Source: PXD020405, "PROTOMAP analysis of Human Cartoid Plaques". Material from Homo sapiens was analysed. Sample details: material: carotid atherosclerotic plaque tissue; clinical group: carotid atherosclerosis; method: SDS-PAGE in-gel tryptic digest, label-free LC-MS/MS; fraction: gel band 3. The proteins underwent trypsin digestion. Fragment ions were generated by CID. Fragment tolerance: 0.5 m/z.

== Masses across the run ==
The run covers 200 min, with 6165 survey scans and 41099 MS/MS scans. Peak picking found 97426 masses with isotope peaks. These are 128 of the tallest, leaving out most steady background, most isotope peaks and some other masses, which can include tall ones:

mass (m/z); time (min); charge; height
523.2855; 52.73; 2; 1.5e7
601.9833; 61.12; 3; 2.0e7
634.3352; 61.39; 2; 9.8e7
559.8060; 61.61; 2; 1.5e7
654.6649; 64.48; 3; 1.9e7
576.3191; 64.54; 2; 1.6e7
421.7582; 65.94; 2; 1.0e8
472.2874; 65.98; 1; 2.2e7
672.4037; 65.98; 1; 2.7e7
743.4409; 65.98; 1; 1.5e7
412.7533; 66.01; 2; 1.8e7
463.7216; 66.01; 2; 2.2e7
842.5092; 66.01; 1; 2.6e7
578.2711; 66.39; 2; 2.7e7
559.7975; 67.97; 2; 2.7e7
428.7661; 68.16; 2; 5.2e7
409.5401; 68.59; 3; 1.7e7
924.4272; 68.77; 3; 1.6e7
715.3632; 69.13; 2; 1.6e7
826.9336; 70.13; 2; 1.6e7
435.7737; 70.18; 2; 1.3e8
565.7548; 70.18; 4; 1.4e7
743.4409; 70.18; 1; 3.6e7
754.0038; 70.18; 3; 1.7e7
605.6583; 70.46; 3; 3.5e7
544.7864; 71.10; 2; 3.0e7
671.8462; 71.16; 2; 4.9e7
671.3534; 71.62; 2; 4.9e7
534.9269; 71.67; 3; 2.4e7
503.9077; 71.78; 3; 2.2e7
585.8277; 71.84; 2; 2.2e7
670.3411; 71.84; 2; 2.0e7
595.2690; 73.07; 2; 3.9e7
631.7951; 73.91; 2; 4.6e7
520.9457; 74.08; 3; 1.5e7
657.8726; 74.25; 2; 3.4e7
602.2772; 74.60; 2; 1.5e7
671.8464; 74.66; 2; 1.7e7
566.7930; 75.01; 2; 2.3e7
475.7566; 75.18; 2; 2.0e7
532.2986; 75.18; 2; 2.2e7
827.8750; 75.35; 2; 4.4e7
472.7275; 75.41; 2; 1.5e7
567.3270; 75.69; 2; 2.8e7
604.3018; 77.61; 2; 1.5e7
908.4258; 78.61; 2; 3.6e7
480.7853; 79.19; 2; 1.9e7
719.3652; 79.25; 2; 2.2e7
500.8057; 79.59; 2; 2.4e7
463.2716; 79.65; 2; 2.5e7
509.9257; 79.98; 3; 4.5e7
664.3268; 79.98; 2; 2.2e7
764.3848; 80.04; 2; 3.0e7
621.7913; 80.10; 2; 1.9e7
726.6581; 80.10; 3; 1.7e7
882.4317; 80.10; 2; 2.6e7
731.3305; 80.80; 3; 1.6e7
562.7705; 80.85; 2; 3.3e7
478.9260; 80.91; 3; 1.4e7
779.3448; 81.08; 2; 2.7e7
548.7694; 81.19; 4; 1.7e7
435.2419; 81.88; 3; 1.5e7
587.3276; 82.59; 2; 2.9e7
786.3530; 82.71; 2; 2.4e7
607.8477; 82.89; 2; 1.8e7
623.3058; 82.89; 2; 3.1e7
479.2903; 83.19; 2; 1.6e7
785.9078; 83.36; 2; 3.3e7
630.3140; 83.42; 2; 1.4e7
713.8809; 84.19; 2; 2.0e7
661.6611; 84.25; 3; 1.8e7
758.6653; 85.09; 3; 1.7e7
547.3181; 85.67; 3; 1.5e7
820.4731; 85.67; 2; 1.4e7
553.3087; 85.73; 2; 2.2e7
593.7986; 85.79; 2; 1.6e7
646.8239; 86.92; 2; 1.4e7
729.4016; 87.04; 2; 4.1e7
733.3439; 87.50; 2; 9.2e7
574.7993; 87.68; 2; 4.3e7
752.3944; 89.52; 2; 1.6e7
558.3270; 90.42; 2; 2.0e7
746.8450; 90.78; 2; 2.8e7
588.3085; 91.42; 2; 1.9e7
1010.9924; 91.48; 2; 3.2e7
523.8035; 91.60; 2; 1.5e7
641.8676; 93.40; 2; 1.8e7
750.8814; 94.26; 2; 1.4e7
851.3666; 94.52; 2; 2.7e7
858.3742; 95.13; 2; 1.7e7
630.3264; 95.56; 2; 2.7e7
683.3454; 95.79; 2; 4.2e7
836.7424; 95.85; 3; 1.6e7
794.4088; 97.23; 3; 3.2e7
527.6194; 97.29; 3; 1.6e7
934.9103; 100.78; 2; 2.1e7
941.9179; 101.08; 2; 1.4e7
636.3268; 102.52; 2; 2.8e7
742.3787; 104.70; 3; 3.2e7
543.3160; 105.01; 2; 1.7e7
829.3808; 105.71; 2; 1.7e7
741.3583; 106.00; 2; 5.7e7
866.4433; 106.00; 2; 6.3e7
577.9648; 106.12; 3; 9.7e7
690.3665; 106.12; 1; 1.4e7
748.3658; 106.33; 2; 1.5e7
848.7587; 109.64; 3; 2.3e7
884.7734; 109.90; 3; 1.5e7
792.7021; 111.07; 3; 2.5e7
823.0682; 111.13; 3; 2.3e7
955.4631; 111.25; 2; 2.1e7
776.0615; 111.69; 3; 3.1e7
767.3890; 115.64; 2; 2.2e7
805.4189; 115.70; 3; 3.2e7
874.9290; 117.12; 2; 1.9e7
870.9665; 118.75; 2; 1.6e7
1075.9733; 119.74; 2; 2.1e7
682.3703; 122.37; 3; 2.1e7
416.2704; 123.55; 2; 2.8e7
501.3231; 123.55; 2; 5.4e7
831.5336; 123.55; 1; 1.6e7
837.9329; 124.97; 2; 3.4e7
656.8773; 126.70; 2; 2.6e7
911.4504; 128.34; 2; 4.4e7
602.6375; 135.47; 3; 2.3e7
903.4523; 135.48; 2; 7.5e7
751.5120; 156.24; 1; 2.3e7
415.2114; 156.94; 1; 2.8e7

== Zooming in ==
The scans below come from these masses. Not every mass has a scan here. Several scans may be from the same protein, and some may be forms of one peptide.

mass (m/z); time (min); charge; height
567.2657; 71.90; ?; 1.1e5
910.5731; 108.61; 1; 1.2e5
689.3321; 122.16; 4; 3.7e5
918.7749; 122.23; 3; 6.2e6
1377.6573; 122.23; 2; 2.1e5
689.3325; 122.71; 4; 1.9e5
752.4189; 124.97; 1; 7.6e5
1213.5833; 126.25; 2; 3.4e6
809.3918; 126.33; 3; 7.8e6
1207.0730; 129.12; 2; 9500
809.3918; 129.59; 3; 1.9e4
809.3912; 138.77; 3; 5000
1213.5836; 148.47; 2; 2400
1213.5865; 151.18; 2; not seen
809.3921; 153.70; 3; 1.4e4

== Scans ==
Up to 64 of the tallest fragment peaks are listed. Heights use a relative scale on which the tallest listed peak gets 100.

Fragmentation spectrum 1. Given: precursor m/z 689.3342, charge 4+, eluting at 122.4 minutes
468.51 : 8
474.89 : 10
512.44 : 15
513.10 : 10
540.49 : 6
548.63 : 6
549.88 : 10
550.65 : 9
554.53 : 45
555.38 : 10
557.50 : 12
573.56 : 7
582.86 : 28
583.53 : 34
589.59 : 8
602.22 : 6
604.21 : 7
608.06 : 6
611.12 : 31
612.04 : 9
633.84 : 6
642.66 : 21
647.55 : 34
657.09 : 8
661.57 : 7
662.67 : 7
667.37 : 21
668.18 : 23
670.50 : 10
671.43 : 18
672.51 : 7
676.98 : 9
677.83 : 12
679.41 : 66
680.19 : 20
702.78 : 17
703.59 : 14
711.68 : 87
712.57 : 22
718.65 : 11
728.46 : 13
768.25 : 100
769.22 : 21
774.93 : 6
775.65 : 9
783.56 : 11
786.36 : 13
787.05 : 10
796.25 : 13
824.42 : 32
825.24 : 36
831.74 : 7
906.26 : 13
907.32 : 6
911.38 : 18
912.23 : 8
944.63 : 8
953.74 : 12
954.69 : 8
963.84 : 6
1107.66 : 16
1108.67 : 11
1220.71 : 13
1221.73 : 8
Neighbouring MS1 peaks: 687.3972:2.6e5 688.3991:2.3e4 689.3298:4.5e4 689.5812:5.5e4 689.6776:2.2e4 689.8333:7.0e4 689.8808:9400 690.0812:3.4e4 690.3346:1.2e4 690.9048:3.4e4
Marked peaks:
* 582.86 = y10++
* 647.55 = y11++
* 711.68 = y12++
* 768.25 = y13++
* 512.44 = y13+++
* 906.26 = y15++
* 786.36 = y19+++
* 1220.71 = b10+
* 667.37 = b11++
* 796.25 = b13++
* 953.74 = b16++
* 787.05 = b13-H2O++
* 554.53 = y9++ or b9++
* 824.42 = y14++ or b14++
* 944.63 = b8+ or b16-H2O++
* 1107.66 = y9+ or b9+
* 1221.73 = b10+ 13C
Putative IDs:
#1 VSVLC[Carbamidomethyl]QE[Methyl]NYLIQEGEEITC[Carbamidomethyl]KDGR (30%)
Protein: Complement factor H (CFH, P08603), if the peptide is right

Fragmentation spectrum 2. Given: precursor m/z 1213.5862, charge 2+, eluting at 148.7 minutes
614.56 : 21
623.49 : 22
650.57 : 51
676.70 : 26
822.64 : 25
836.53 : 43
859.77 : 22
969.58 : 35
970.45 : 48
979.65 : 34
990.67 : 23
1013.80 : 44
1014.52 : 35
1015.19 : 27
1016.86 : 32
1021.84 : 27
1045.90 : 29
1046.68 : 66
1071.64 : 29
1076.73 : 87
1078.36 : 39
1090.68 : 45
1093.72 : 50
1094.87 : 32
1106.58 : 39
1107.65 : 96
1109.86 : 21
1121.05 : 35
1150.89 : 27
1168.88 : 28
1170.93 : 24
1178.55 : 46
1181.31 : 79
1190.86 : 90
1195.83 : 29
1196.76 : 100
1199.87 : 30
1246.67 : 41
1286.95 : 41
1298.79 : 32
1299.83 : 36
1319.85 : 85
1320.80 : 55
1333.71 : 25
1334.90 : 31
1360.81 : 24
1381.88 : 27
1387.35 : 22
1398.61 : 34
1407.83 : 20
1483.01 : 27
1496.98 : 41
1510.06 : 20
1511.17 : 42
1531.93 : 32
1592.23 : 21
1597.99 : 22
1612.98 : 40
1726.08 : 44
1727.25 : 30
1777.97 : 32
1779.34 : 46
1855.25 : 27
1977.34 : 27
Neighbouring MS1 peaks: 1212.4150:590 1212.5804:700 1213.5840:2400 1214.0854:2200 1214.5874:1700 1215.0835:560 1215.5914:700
Marked peaks:
* 650.57 = y5+
* 836.53 = y7+
* 979.65 = y8+
* 1107.65 = y9+
* 1333.71 = y11+
* 1496.98 = y12+
* 1093.72 = b9+
* 1319.85 = b11+
* 1076.73 = b9-NH3+
* 1094.87 = b9+ 13C
* 1320.80 = b11+ 13C
Putative IDs:
#1 VSVLC[Carbamidomethyl]QENYLIQE[Methyl]GEEITC[Carbamidomethyl]K (30%)
#2 VSVLC[Carbamidomethyl]QE[Methyl]NYLIQEGEEITC[Carbamidomethyl]K (5%)
The peaks do not settle the modification site.
Protein: Complement factor H (CFH, P08603), if the peptide is right

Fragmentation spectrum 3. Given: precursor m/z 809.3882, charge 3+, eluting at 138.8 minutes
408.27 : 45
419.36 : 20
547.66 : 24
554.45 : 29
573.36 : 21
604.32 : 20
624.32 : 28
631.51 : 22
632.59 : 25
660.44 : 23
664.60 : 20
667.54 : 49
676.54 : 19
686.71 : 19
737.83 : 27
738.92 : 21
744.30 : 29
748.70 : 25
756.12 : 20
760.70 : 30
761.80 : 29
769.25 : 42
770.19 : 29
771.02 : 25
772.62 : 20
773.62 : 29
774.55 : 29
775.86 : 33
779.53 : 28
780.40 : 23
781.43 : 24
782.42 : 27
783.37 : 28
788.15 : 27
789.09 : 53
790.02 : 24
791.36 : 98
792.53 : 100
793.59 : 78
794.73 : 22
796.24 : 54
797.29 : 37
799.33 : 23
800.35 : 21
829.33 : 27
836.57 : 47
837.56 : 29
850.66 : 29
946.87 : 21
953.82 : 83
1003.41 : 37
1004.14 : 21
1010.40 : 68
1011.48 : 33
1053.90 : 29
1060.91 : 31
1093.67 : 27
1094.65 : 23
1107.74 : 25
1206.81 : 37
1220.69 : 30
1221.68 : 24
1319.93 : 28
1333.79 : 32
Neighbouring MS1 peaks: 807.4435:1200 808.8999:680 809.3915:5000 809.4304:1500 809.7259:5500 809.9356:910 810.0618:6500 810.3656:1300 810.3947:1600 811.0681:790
Marked peaks:
* 408.27 = y3+
* 779.53 = y6+
* 836.57 = y7+
* 1107.74 = y9+
* 554.45 = y9++
* 1220.69 = y10+
* 1333.79 = y11+
* 667.54 = y11++
* 1093.67 = b9+
* 1206.81 = b10+
* 660.44 = b11++
* 796.24 = b13++
* 953.82 = b16++
* 1010.40 = b17++
* 1060.91 = b18++
* 837.56 = y7+ 13C
* 1094.65 = b9+ 13C
* 1221.68 = y10+ 13C
Putative IDs:
#1 VSVLC[Carbamidomethyl]QENYLIQE[Methyl]GEEITC[Carbamidomethyl]K (15%)
#2 VSVLC[Carbamidomethyl]QE[Methyl]NYLIQEGEEITC[Carbamidomethyl]K (10%)
#3 VSVLC[Carbamidomethyl]QENYLIQEGEE[Methyl]ITC[Carbamidomethyl]K (5%)
The peaks do not settle the modification site.
Protein: Complement factor H (CFH, P08603), if the peptide is right

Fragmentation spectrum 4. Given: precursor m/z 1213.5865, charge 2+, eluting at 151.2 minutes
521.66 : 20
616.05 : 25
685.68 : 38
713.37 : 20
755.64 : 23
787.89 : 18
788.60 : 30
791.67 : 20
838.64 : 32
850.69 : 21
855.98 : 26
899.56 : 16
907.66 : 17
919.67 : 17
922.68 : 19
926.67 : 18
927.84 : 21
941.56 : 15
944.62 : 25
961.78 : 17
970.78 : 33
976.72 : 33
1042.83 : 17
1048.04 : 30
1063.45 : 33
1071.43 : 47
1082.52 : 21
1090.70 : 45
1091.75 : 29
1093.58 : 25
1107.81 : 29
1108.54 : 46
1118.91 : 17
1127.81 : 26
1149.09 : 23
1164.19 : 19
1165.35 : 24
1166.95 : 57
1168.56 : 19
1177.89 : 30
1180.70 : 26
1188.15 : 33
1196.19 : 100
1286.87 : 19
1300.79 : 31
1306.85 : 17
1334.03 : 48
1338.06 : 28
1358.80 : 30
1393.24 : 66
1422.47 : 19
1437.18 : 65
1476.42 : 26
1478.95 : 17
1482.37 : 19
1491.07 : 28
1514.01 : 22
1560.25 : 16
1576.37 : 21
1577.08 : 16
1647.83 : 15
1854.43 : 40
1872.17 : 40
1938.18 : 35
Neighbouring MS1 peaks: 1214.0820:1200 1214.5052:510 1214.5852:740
Marked peaks: none made
Putative IDs: unassigned

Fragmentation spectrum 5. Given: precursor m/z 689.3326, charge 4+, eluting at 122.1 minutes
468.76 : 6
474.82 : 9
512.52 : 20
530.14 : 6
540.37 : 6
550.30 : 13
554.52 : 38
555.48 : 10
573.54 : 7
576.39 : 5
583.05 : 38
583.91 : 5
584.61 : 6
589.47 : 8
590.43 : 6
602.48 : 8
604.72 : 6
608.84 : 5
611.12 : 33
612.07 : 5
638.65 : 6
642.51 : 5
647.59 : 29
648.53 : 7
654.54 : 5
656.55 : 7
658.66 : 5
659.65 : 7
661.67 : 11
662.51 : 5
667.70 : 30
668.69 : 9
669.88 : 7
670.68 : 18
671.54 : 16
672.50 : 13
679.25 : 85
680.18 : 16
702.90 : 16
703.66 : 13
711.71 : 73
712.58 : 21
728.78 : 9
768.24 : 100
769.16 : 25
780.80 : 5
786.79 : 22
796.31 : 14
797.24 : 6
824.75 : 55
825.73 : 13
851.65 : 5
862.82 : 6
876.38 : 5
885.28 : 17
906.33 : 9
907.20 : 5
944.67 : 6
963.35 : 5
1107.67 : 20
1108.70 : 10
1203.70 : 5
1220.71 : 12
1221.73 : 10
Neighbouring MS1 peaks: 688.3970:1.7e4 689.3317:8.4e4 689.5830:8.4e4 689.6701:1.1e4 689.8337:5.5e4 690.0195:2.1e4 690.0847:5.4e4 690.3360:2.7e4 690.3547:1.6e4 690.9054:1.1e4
Marked peaks:
* 583.05 = y10++
* 647.59 = y11++
* 711.71 = y12++
* 474.82 = y12+++
* 768.24 = y13++
* 512.52 = y13+++
* 550.30 = y14+++
* 906.33 = y15++
* 963.35 = y16++
* 573.54 = b5+
* 1220.71 = b10+
* 611.12 = b10++
* 667.70 = b11++
* 796.31 = b13++
* 1203.70 = b10-NH3+
* 554.52 = y9++ or b9++
* 824.75 = y14++ or b14++
* 1107.67 = y9+ or b9+
* 1221.73 = b10+ 13C
Putative IDs:
#1 VSVLC[Propionamide]QENYLIQEGEEITC[Carbamidomethyl]KDGR (70%)
Protein: Complement factor H (CFH, P08603), if the peptide is right

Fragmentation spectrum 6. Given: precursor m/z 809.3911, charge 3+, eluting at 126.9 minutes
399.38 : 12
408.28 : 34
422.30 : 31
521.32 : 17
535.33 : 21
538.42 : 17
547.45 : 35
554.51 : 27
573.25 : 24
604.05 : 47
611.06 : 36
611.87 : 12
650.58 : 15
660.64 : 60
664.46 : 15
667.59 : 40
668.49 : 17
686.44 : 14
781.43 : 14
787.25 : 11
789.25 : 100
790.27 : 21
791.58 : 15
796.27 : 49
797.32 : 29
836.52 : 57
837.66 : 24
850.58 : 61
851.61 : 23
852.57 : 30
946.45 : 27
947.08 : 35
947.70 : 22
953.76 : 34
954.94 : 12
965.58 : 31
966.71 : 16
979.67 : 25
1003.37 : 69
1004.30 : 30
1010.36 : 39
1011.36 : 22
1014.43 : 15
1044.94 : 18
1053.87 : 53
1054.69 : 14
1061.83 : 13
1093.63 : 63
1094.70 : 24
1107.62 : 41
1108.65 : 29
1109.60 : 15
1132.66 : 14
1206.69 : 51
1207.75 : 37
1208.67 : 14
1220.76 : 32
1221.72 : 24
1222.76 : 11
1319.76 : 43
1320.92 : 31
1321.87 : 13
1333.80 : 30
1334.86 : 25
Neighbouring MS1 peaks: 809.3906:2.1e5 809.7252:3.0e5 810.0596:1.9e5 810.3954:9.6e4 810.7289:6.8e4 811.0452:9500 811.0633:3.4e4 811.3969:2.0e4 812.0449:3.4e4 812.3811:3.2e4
Marked peaks:
* 422.30 = y3+
* 535.33 = y4+
* 664.46 = y5+
* 850.58 = y7+
* 979.67 = y8+
* 1107.62 = y9+
* 554.51 = y9++
* 1220.76 = y10+
* 611.06 = y10++
* 1333.80 = y11+
* 667.59 = y11++
* 1014.43 = y16++
* 399.38 = b4+
* 1093.63 = b9+
* 1206.69 = b10+
* 604.05 = b10++
* 1319.76 = b11+
* 660.64 = b11++
* 789.25 = b13++
* 946.45 = b16++
* 1003.37 = b17++
* 1053.87 = b18++
* 851.61 = y7+ 13C
* 1094.70 = b9+ 13C
* 1108.65 = y9+ 13C
* 1207.75 = b10+ 13C
* 1221.72 = y10+ 13C
* 1320.92 = b11+ 13C
* 1334.86 = y11+ 13C
Putative IDs:
#1 VSVLC[Carbamidomethyl]QENYLIQEGEEITC[Propionamide]K (40%)
Protein: Complement factor H (CFH, P08603), if the peptide is right

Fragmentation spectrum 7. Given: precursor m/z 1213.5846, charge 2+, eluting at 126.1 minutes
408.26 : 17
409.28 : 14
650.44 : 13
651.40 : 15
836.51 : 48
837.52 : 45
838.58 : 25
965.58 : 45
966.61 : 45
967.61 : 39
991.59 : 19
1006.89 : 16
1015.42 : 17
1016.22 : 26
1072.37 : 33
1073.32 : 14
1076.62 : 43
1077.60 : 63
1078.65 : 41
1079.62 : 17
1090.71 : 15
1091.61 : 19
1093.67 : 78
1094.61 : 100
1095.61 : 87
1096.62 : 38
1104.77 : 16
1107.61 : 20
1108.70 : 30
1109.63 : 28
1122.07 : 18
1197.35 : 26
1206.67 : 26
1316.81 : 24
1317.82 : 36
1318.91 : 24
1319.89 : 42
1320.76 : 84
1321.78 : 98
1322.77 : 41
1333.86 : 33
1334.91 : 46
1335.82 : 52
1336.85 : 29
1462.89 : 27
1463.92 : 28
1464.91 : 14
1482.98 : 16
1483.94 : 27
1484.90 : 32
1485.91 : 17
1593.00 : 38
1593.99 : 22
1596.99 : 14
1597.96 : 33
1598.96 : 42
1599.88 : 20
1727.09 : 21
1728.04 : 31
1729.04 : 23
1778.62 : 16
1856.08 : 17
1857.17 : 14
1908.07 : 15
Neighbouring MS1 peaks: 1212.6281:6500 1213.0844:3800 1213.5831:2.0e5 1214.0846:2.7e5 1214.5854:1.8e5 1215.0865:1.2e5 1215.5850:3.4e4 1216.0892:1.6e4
Marked peaks:
* 408.26 = y3+
* 650.44 = y5+
* 836.51 = y7+
* 965.58 = y8+
* 1093.67 = y9+
* 1206.67 = y10+
* 1319.89 = y11+
* 1482.98 = y12+
* 1596.99 = y13+
* 1107.61 = b9+
* 1333.86 = b11+
* 1076.62 = y9-NH3+
* 1090.71 = b9-NH3+
* 1316.81 = b11-NH3+
Putative IDs:
#1 VSVLC[Propionamide]QENYLIQEGEEITC[Carbamidomethyl]K (35%)
Protein: Complement factor H (CFH, P08603), if the peptide is right

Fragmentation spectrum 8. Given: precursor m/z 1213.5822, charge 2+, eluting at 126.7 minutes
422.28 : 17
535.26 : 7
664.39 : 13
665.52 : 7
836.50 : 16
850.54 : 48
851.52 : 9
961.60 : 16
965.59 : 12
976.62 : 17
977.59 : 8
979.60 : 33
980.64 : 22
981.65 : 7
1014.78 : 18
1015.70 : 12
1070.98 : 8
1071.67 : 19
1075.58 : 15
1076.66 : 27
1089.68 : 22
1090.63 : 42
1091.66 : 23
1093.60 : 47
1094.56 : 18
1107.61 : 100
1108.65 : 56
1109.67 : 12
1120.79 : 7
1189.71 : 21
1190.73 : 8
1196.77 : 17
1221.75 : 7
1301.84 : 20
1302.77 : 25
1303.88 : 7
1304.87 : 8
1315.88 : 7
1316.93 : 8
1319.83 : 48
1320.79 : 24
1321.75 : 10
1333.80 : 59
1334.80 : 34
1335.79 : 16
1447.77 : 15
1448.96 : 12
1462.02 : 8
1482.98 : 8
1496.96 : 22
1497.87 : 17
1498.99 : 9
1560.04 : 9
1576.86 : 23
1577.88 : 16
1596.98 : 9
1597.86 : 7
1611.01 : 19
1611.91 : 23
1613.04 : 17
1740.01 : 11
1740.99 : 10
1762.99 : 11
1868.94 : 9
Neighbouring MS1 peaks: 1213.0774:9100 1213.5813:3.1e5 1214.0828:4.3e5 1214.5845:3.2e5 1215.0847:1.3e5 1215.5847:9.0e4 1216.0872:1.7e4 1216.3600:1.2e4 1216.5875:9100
Marked peaks:
* 422.28 = y3+
* 535.26 = y4+
* 664.39 = y5+
* 850.54 = y7+
* 979.60 = y8+
* 1107.61 = y9+
* 1333.80 = y11+
* 1496.96 = y12+
* 1611.01 = y13+
* 1740.01 = y14+
* 1014.78 = y16++
* 1120.79 = y18++
* 1093.60 = b9+
* 1319.83 = b11+
* 1447.77 = b12+
* 1576.86 = b13+
* 1762.99 = b15+
* 961.60 = y8-H2O+
* 1089.68 = y9-H2O+
* 1090.63 = y9-NH3+
* 1315.88 = y11-H2O+
* 1316.93 = y11-NH3+
* 1075.58 = b9-H2O+
* 1076.66 = b9-NH3+
* 1189.71 = b10-NH3+
* 1301.84 = b11-H2O+
* 1302.77 = b11-NH3+
* 851.52 = y7+ 13C
* 980.64 = y8+ 13C
* 1091.66 = y9-NH3+ 13C
* 1094.56 = b9+ 13C
* 1108.65 = y9+ 13C
* 1190.73 = b10-NH3+ 13C
* 1303.88 = b11-NH3+ 13C
* 1320.79 = b11+ 13C
* 1334.80 = y11+ 13C
* 1448.96 = b12+ 13C
* 1497.87 = y12+ 13C
* 1577.88 = b13+ 13C
* 1611.91 = y13+ 13C
* 1740.99 = y14+ 13C
Putative IDs:
#1 VSVLC[Carbamidomethyl]QENYLIQEGEEITC[Propionamide]K (70%)
Protein: Complement factor H (CFH, P08603), if the peptide is right

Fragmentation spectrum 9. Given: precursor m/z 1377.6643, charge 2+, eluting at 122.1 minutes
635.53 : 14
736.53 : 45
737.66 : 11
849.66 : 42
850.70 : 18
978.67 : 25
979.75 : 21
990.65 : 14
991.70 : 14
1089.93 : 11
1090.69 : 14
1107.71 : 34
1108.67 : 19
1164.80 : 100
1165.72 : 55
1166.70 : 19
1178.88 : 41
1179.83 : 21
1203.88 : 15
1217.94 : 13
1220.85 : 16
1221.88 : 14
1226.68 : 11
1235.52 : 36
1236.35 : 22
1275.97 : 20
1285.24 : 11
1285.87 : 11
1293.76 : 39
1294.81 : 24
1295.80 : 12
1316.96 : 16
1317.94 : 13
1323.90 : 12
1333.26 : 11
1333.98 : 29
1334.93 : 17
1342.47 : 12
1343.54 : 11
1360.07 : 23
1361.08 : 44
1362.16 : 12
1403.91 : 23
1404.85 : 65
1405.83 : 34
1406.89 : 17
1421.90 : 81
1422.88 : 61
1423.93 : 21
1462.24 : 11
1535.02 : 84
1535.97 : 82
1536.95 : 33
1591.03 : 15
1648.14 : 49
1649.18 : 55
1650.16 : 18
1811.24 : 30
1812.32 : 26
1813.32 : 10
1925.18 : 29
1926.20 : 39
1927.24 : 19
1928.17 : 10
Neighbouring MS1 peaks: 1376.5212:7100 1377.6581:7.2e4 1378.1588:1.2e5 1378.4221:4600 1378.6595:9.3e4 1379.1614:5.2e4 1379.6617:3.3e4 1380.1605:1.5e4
Marked peaks:
* 635.53 = y5+
* 736.53 = y6+
* 849.66 = y7+
* 978.67 = y8+
* 1164.80 = y10+
* 1293.76 = y11+
* 1421.90 = y12+
* 1535.02 = y13+
* 1648.14 = y14+
* 1811.24 = y15+
* 1925.18 = y16+
* 1178.88 = y19++
* 1235.52 = y20++
* 1220.85 = b10+
* 1333.98 = b11+
* 1591.03 = b13+
* 1403.91 = y12-H2O+
* 1203.88 = b10-NH3+
* 1316.96 = b11-NH3+
* 1090.69 = b9-NH3+ or y9-NH3+
* 1107.71 = y9+ or b9+
* 737.66 = y6+ 13C
* 850.70 = y7+ 13C
* 1165.72 = y10+ 13C
* 1221.88 = b10+ 13C
* 1294.81 = y11+ 13C
* 1317.94 = b11-NH3+ 13C
* 1334.93 = b11+ 13C
* 1422.88 = y12+ 13C
* 1535.97 = y13+ 13C
* 1649.18 = y14+ 13C
* 1812.32 = y15+ 13C
* 1926.20 = y16+ 13C
Putative IDs:
#1 VSVLC[Carbamidomethyl]QE[Methyl]NYLIQEGEEITC[Carbamidomethyl]KDGR (85%)
Protein: Complement factor H (CFH, P08603)

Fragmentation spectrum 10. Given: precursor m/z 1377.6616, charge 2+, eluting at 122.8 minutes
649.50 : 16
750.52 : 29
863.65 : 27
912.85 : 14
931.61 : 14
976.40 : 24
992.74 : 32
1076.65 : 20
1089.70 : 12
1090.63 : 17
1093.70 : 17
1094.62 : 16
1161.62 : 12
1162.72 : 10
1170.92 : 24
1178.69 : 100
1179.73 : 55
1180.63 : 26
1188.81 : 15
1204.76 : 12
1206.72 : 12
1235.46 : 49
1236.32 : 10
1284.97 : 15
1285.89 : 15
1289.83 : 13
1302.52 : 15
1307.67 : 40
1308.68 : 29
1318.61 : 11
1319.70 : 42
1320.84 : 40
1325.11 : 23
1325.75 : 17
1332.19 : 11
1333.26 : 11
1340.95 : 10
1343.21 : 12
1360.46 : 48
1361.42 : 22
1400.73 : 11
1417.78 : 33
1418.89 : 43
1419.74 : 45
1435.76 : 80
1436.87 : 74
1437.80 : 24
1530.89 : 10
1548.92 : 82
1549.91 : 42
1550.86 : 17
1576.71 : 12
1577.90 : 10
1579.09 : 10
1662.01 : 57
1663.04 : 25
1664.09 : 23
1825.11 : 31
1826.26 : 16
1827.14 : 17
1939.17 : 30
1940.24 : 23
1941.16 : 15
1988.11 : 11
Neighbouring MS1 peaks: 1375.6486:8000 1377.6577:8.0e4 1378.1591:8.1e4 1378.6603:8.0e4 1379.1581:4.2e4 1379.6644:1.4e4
Marked peaks:
* 649.50 = y5+
* 750.52 = y6+
* 863.65 = y7+
* 992.74 = y8+
* 1178.69 = y10+
* 1307.67 = y11+
* 1435.76 = y12+
* 1548.92 = y13+
* 1662.01 = y14+
* 1825.11 = y15+
* 1939.17 = y16+
* 1235.46 = y20++
* 1284.97 = y21++
* 1093.70 = b9+
* 1206.72 = b10+
* 1319.70 = b11+
* 1204.76 = b20++
* 1161.62 = y10-NH3+
* 1289.83 = y11-H2O+
* 1530.89 = y13-H2O+
* 1076.65 = b9-NH3+
* 1188.81 = b10-H2O+
* 1988.11 = b17-NH3+
* 1162.72 = y10-NH3+ 13C
* 1179.73 = y10+ 13C
* 1308.68 = y11+ 13C
* 1320.84 = b11+ 13C
* 1436.87 = y12+ 13C
* 1549.91 = y13+ 13C
* 1663.04 = y14+ 13C
* 1826.26 = y15+ 13C
* 1940.24 = y16+ 13C
Putative IDs:
#1 VSVLC[Carbamidomethyl]QENYLIQEGEEITC[Propionamide]KDGR (65%)
Protein: Complement factor H (CFH, P08603), if the peptide is right

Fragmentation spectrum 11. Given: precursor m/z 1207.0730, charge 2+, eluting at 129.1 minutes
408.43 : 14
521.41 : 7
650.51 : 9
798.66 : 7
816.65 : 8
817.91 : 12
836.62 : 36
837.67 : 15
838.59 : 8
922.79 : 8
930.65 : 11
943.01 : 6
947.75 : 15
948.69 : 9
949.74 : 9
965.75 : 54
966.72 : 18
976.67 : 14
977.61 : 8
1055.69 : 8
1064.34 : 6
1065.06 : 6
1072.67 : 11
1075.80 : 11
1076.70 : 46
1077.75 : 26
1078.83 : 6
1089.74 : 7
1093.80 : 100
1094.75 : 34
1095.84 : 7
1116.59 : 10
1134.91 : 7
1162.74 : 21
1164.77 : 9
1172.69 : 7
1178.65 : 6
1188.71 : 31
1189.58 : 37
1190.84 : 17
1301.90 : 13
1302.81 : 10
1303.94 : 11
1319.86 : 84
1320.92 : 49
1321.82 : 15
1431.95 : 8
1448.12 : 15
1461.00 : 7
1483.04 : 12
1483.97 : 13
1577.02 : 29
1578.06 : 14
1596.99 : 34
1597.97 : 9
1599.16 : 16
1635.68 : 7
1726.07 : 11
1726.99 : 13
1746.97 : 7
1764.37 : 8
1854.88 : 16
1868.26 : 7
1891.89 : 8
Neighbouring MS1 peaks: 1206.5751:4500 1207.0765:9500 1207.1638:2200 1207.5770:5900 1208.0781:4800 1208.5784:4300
Marked peaks:
* 408.43 = y3+
* 521.41 = y4+
* 650.51 = y5+
* 836.62 = y7+
* 965.75 = y8+
* 1093.80 = y9+
* 1319.86 = y11+
* 1483.04 = y12+
* 1597.97 = y13+
* 1726.99 = y14+
* 816.65 = b7+
* 1075.80 = y9-H2O+
* 1301.90 = y11-H2O+
* 1055.69 = y17-H2O++
* 798.66 = b7-H2O+
* 1076.70 = b9-H2O+
* 1190.84 = b10-NH3+
* 1303.94 = b11-NH3+
* 1431.95 = b12-NH3+
* 1746.97 = b15-NH3+
* 837.67 = y7+ 13C
* 966.72 = y8+ 13C
* 1302.81 = y11-H2O+ 13C
* 1483.97 = y12+ 13C
Putative IDs:
#1 VSVLC[Carbamidomethyl]QEN[Deamidated]YLIQEGEEITC[Carbamidomethyl]K (80%)
#2 VSVLC[Carbamidomethyl]Q[Deamidated]ENYLIQEGEEITC[Carbamidomethyl]K (15%)
The peaks do not settle the modification site.
Protein: Complement factor H (CFH, P08603)

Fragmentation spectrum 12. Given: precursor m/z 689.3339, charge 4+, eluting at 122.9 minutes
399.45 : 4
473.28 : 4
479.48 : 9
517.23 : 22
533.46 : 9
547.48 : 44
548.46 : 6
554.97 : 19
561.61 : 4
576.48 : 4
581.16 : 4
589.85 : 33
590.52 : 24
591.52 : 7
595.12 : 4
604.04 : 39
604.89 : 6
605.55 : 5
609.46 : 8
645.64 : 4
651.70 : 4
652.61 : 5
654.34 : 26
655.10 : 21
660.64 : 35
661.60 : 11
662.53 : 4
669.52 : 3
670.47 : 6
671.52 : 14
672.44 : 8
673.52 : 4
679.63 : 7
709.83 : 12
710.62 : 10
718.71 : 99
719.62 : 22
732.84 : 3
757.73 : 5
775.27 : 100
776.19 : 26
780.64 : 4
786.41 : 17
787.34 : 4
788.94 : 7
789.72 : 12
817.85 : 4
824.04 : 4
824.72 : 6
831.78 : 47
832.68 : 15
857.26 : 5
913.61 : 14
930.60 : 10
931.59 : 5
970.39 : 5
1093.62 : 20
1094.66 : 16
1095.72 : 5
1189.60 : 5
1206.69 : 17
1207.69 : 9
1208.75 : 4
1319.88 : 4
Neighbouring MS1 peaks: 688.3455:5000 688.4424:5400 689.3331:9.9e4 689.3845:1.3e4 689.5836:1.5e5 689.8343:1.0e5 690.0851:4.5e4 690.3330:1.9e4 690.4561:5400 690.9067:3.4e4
Marked peaks:
* 561.61 = y9++
* 589.85 = y10++
* 654.34 = y11++
* 718.71 = y12++
* 479.48 = y12+++
* 775.27 = y13++
* 517.23 = y13+++
* 831.78 = y14++
* 554.97 = y14+++
* 786.41 = y19+++
* 399.45 = b4+
* 930.60 = b8+
* 1093.62 = b9+
* 547.48 = b9++
* 1206.69 = b10+
* 604.04 = b10++
* 660.64 = b11++
* 788.94 = b13++
* 669.52 = b6-H2O+
* 670.47 = b6-NH3+
* 1189.60 = b10-NH3+
* 931.59 = b8+ 13C
* 1094.66 = b9+ 13C
* 1207.69 = b10+ 13C
Putative IDs:
#1 VSVLC[Carbamidomethyl]QENYLIQEGE[Methyl]EITC[Carbamidomethyl]KDGR (25%)
#2 VSVLC[Carbamidomethyl]QENYLIQEGEE[Methyl]ITC[Carbamidomethyl]KDGR (25%)
#3 VSVLC[Carbamidomethyl]QENYLIQEGEEITC[Carbamidomethyl]KD[Methyl]GR (25%)
#4 VSVLC[Carbamidomethyl]QENYLIQEGEEITC[Carbamidomethyl]K[Methyl]DGR (5%)
The peaks do not settle the modification site.
Protein: Complement factor H (CFH, P08603)

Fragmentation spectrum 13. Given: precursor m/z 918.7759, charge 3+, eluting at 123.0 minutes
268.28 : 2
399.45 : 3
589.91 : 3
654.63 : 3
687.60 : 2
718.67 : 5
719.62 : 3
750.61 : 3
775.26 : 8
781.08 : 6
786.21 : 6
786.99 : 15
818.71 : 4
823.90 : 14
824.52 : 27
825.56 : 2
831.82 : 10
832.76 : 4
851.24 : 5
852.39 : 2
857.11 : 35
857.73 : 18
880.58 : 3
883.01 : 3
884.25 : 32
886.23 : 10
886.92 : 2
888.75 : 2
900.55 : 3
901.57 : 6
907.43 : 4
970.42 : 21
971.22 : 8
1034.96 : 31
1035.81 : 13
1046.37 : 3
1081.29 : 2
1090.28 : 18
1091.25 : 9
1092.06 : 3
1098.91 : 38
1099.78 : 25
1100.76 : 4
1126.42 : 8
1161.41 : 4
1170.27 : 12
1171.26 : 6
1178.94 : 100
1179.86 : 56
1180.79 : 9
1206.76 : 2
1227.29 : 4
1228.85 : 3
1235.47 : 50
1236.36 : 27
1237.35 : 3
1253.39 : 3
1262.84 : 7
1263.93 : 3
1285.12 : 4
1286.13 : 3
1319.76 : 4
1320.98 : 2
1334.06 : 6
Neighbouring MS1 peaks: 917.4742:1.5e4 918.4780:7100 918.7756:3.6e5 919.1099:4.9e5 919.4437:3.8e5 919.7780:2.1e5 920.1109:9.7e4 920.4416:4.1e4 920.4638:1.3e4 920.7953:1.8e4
Marked peaks:
* 589.91 = y10++
* 831.82 = y14++
* 970.42 = y16++
* 1034.96 = y17++
* 1098.91 = y18++
* 1178.94 = y19++
* 1235.47 = y20++
* 823.90 = y20+++
* 857.11 = y21+++
* 886.23 = y22+++
* 399.45 = b4+
* 1206.76 = b10+
* 1319.76 = b11+
Putative IDs:
#1 VSVLC[Carbamidomethyl]QENYLIQEGEEITC[Carbamidomethyl]KD[Methyl]GR (25%)
#2 VSVLC[Carbamidomethyl]QENYLIQEGE[Methyl]EITC[Carbamidomethyl]KDGR (25%)
#3 VSVLC[Carbamidomethyl]QENYLIQE[Methyl]GEEITC[Carbamidomethyl]KDGR (15%)
#4 VSVLC[Carbamidomethyl]QENYLIQEGEE[Methyl]ITC[Carbamidomethyl]KDGR (15%)
The peaks do not settle the modification site.
Protein: Complement factor H (CFH, P08603), if the peptide is right

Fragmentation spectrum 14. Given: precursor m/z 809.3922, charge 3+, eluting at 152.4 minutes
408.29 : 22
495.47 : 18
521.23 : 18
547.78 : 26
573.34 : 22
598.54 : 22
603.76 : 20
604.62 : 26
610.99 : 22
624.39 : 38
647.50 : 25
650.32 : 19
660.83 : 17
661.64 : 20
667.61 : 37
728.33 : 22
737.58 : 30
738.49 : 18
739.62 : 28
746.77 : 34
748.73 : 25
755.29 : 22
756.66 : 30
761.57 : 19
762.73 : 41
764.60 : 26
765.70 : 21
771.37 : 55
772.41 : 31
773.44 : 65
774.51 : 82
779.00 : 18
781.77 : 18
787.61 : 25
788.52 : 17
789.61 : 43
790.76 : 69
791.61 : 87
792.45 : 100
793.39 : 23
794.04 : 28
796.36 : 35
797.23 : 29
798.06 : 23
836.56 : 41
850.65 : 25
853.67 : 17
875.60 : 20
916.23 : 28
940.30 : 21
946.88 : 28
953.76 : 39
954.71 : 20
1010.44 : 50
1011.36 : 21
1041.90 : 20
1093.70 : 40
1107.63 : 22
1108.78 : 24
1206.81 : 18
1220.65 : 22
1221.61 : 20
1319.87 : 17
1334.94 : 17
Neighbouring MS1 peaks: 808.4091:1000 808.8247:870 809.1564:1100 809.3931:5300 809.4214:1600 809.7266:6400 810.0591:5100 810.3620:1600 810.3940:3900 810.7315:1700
Marked peaks:
* 408.29 = y3+
* 521.23 = y4+
* 650.32 = y5+
* 836.56 = y7+
* 1093.70 = y9+
* 603.76 = y10++
* 660.83 = y11++
* 573.34 = b5+
* 1107.63 = b9+
* 1220.65 = b10+
* 610.99 = b10++
* 667.61 = b11++
* 796.36 = b13++
* 953.76 = b16++
* 1010.44 = b17++
* 1221.61 = b10+ 13C
Putative IDs:
#1 VSVLC[Propionamide]QENYLIQEGEEITC[Carbamidomethyl]K (35%)
Protein: Complement factor H (CFH, P08603), if the peptide is right

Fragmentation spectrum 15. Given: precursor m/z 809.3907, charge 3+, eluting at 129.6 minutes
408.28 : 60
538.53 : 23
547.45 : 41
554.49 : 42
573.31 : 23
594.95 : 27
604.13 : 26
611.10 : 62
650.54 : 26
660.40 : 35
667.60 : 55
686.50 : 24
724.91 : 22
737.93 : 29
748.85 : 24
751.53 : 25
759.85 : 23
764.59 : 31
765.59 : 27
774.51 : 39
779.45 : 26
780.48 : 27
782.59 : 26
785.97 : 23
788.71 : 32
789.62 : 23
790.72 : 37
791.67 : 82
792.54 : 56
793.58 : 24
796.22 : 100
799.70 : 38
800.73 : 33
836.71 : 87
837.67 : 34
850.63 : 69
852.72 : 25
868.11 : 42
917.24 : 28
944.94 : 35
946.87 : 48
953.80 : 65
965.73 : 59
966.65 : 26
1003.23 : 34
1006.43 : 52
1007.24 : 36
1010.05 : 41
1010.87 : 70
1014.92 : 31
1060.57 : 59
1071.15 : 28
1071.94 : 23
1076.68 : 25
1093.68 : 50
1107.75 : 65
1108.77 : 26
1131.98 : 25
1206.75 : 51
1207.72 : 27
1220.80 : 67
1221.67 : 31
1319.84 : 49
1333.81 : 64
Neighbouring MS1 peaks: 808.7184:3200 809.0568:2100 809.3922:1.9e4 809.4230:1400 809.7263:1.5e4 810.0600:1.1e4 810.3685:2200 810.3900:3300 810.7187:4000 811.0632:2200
Relative to scan 9, this peptide measures about 328.16 Da lighter. Recurring here: scan 9's b10+ and b11+. Shifted by that mass: that scan's y6+ to 408.28 (y3+ here), y8+ to 650.54 (y5+ here), y10+ to 836.71 (y7+ here), y11+ to 965.73 (y8+ here), y12+ to 1093.68 (y9+ here).
Marked peaks:
* 408.28 = y3+
* 650.54 = y5+
* 779.45 = y6+
* 836.71 = y7+
* 965.73 = y8+
* 1093.68 = y9+
* 547.45 = y9++
* 1206.75 = y10+
* 604.13 = y10++
* 1319.84 = y11+
* 660.40 = y11++
* 1014.92 = y16++
* 1071.15 = y17++
* 1107.75 = b9+
* 1220.80 = b10+
* 611.10 = b10++
* 1333.81 = b11+
* 667.60 = b11++
* 796.22 = b13++
* 953.80 = b16++
* 1010.05 = b17++
* 1060.57 = b18++
* 1076.68 = y9-NH3+
* 594.95 = y10-H2O++
* 1131.98 = b19-H2O++
* 837.67 = y7+ 13C
* 966.65 = y8+ 13C
* 1108.77 = b9+ 13C
* 1207.72 = y10+ 13C
* 1221.67 = b10+ 13C
Putative IDs:
#1 VSVLC[Propionamide]QENYLIQEGEEITC[Carbamidomethyl]K (70%)
Protein: Complement factor H (CFH, P08603), if the peptide is right

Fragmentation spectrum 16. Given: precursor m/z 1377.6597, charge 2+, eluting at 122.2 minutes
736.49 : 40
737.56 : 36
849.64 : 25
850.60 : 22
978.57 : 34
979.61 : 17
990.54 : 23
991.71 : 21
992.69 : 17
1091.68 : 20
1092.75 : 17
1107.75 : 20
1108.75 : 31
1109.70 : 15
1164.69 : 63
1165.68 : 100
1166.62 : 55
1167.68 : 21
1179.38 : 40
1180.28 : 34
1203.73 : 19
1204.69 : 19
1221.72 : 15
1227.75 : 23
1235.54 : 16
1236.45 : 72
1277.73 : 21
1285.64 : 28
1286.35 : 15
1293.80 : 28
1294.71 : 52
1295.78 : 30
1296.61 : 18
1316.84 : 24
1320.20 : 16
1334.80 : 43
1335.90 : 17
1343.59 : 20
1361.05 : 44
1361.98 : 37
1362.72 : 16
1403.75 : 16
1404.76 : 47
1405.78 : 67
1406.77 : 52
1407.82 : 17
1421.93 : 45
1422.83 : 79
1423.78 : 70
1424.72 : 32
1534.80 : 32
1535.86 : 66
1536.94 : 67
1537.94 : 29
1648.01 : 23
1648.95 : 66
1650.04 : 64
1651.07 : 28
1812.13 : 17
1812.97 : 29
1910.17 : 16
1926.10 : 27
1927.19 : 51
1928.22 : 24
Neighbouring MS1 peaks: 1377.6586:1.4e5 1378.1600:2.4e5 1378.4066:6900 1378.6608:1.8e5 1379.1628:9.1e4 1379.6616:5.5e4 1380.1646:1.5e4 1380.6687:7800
Marked peaks: none made
Putative IDs: unassigned

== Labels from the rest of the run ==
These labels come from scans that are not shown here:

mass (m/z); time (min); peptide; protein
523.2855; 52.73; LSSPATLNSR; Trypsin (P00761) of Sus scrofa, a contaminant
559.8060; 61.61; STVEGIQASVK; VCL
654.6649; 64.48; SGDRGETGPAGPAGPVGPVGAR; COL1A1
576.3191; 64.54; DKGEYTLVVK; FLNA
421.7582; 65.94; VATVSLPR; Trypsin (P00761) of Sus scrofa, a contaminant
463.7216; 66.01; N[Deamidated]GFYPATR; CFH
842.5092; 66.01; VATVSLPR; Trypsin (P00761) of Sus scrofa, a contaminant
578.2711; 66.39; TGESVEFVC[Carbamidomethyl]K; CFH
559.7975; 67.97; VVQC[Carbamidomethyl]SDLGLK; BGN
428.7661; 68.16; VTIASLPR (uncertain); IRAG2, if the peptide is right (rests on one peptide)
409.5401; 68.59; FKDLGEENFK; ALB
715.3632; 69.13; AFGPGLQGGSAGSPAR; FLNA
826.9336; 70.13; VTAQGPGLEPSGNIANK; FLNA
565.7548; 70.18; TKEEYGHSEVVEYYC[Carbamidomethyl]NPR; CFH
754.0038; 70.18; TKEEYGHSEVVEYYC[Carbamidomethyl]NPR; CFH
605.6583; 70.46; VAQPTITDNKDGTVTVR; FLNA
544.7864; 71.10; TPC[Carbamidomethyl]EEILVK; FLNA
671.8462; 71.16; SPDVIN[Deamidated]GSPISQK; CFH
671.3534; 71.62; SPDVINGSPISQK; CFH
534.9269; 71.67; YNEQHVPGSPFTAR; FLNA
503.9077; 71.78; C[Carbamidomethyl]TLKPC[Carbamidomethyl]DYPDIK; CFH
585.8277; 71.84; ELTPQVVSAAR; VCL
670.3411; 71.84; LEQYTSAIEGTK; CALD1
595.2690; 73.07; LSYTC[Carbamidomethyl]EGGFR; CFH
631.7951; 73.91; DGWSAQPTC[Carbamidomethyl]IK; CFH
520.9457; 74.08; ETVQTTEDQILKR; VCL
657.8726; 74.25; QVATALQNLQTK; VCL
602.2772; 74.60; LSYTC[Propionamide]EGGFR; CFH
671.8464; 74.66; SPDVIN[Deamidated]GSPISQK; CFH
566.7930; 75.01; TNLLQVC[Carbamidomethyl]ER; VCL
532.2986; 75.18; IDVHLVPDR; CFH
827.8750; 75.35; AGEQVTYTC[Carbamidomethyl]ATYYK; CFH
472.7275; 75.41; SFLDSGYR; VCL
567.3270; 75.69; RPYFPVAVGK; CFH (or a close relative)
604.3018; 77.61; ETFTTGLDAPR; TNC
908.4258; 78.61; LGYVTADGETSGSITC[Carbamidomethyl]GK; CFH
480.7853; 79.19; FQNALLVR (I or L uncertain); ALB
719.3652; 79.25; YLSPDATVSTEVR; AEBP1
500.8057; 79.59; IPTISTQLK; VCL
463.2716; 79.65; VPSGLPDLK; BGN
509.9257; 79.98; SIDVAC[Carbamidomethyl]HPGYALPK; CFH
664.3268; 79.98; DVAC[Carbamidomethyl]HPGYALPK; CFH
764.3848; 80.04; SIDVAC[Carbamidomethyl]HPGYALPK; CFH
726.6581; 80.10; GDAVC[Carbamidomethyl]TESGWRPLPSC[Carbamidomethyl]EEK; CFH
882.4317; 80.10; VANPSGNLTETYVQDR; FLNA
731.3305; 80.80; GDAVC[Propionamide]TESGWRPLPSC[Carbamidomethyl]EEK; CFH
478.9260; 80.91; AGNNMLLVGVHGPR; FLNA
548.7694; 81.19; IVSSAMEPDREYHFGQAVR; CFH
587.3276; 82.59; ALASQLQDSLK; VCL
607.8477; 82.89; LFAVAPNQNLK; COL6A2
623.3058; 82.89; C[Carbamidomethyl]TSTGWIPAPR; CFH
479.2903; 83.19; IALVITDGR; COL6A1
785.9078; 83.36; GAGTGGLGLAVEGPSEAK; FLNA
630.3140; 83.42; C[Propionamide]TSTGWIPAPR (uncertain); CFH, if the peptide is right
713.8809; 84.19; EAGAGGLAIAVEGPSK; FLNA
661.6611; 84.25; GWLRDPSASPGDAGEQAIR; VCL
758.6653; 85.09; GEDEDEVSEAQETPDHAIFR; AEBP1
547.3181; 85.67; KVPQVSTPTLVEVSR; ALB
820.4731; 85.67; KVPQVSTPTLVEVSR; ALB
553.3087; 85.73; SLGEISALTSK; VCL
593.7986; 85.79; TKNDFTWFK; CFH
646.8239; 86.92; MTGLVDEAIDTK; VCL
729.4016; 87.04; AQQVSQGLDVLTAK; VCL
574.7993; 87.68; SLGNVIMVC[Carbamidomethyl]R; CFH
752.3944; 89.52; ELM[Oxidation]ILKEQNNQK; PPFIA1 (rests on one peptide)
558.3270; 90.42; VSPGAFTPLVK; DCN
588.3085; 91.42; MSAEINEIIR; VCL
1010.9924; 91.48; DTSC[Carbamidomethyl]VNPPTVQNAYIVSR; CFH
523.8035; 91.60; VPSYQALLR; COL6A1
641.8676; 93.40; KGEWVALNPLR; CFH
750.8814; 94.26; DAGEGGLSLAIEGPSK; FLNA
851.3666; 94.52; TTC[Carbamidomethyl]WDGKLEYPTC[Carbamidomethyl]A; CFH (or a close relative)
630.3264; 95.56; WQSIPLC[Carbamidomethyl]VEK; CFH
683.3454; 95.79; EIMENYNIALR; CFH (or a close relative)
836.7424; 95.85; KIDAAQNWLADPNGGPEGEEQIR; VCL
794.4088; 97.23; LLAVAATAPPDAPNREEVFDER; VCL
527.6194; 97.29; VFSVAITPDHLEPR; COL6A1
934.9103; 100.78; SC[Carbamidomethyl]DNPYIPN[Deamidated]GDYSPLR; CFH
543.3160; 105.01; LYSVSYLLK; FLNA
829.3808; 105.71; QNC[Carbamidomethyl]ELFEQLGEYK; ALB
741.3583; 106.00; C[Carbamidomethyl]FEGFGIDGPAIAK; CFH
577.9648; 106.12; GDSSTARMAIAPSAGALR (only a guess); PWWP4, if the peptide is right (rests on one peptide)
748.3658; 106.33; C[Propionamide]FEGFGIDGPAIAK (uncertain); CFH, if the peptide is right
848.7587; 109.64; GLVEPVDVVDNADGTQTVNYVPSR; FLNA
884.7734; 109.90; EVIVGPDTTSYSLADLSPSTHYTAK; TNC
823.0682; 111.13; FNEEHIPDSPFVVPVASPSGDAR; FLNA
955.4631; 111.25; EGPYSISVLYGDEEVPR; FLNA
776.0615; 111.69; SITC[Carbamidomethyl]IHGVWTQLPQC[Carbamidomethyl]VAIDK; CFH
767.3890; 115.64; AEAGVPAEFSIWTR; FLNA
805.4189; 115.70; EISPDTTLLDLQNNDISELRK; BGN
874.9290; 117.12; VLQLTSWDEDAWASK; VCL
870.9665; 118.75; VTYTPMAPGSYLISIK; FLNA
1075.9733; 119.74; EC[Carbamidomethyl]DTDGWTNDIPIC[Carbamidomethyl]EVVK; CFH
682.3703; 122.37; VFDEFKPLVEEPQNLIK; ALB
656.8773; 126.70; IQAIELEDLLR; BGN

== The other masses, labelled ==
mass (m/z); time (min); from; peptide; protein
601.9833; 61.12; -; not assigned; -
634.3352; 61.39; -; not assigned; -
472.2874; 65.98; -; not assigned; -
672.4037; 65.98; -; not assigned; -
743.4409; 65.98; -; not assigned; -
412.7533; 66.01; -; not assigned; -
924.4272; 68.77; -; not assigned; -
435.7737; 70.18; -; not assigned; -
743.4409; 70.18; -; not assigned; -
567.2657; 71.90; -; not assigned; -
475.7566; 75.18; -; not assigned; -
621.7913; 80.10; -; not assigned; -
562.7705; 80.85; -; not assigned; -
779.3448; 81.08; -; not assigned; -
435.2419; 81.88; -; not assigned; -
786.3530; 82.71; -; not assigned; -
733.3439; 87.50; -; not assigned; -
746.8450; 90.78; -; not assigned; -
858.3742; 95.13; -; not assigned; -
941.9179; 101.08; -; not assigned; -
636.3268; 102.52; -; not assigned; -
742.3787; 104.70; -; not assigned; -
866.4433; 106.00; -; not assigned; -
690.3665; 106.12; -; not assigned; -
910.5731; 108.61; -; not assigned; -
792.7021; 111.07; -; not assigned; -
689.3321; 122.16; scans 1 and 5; VSVLC[Propionamide]QENYLIQEGEEITC[Carbamidomethyl]KDGR (uncertain); CFH, if the peptide is right
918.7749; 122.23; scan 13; VSVLC[Carbamidomethyl]QENYLIQEGEEITC[Carbamidomethyl]KD[Methyl]GR (only a guess); CFH, if the peptide is right
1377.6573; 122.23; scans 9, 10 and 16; VSVLC[Carbamidomethyl]QE[Methyl]NYLIQEGEEITC[Carbamidomethyl]KDGR; CFH
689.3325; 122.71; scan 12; VSVLC[Carbamidomethyl]QENYLIQEGE[Methyl]EITC[Carbamidomethyl]KDGR (site uncertain); CFH
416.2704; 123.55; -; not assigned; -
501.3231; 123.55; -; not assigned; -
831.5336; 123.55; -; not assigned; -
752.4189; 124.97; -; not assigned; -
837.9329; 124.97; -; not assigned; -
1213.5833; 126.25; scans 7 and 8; VSVLC[Carbamidomethyl]QENYLIQEGEEITC[Propionamide]K (uncertain); CFH, if the peptide is right
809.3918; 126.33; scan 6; VSVLC[Carbamidomethyl]QENYLIQEGEEITC[Propionamide]K (only a guess); CFH, if the peptide is right
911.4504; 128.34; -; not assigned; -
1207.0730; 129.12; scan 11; VSVLC[Carbamidomethyl]QEN[Deamidated]YLIQEGEEITC[Carbamidomethyl]K (site uncertain); CFH
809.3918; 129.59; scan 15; VSVLC[Propionamide]QENYLIQEGEEITC[Carbamidomethyl]K (uncertain); CFH, if the peptide is right
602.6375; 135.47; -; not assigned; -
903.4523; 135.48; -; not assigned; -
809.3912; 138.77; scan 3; VSVLC[Carbamidomethyl]QENYLIQE[Methyl]GEEITC[Carbamidomethyl]K (only a guess); CFH, if the peptide is right
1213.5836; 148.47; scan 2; VSVLC[Carbamidomethyl]QENYLIQE[Methyl]GEEITC[Carbamidomethyl]K (only a guess); CFH, if the peptide is right
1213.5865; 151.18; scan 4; not assigned; -
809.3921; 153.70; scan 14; VSVLC[Propionamide]QENYLIQEGEEITC[Carbamidomethyl]K (only a guess); CFH, if the peptide is right
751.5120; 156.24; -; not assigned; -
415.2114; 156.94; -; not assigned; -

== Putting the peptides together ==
- Scans 9, 11 and 12: 2 peptides of Complement factor H (CFH, P08603). These scans cover residues 835-857 of its 1231 residues. Scans 1, 2, 3, 5, 6, 7, 8, 10, 13, 14 and 15 may belong here too.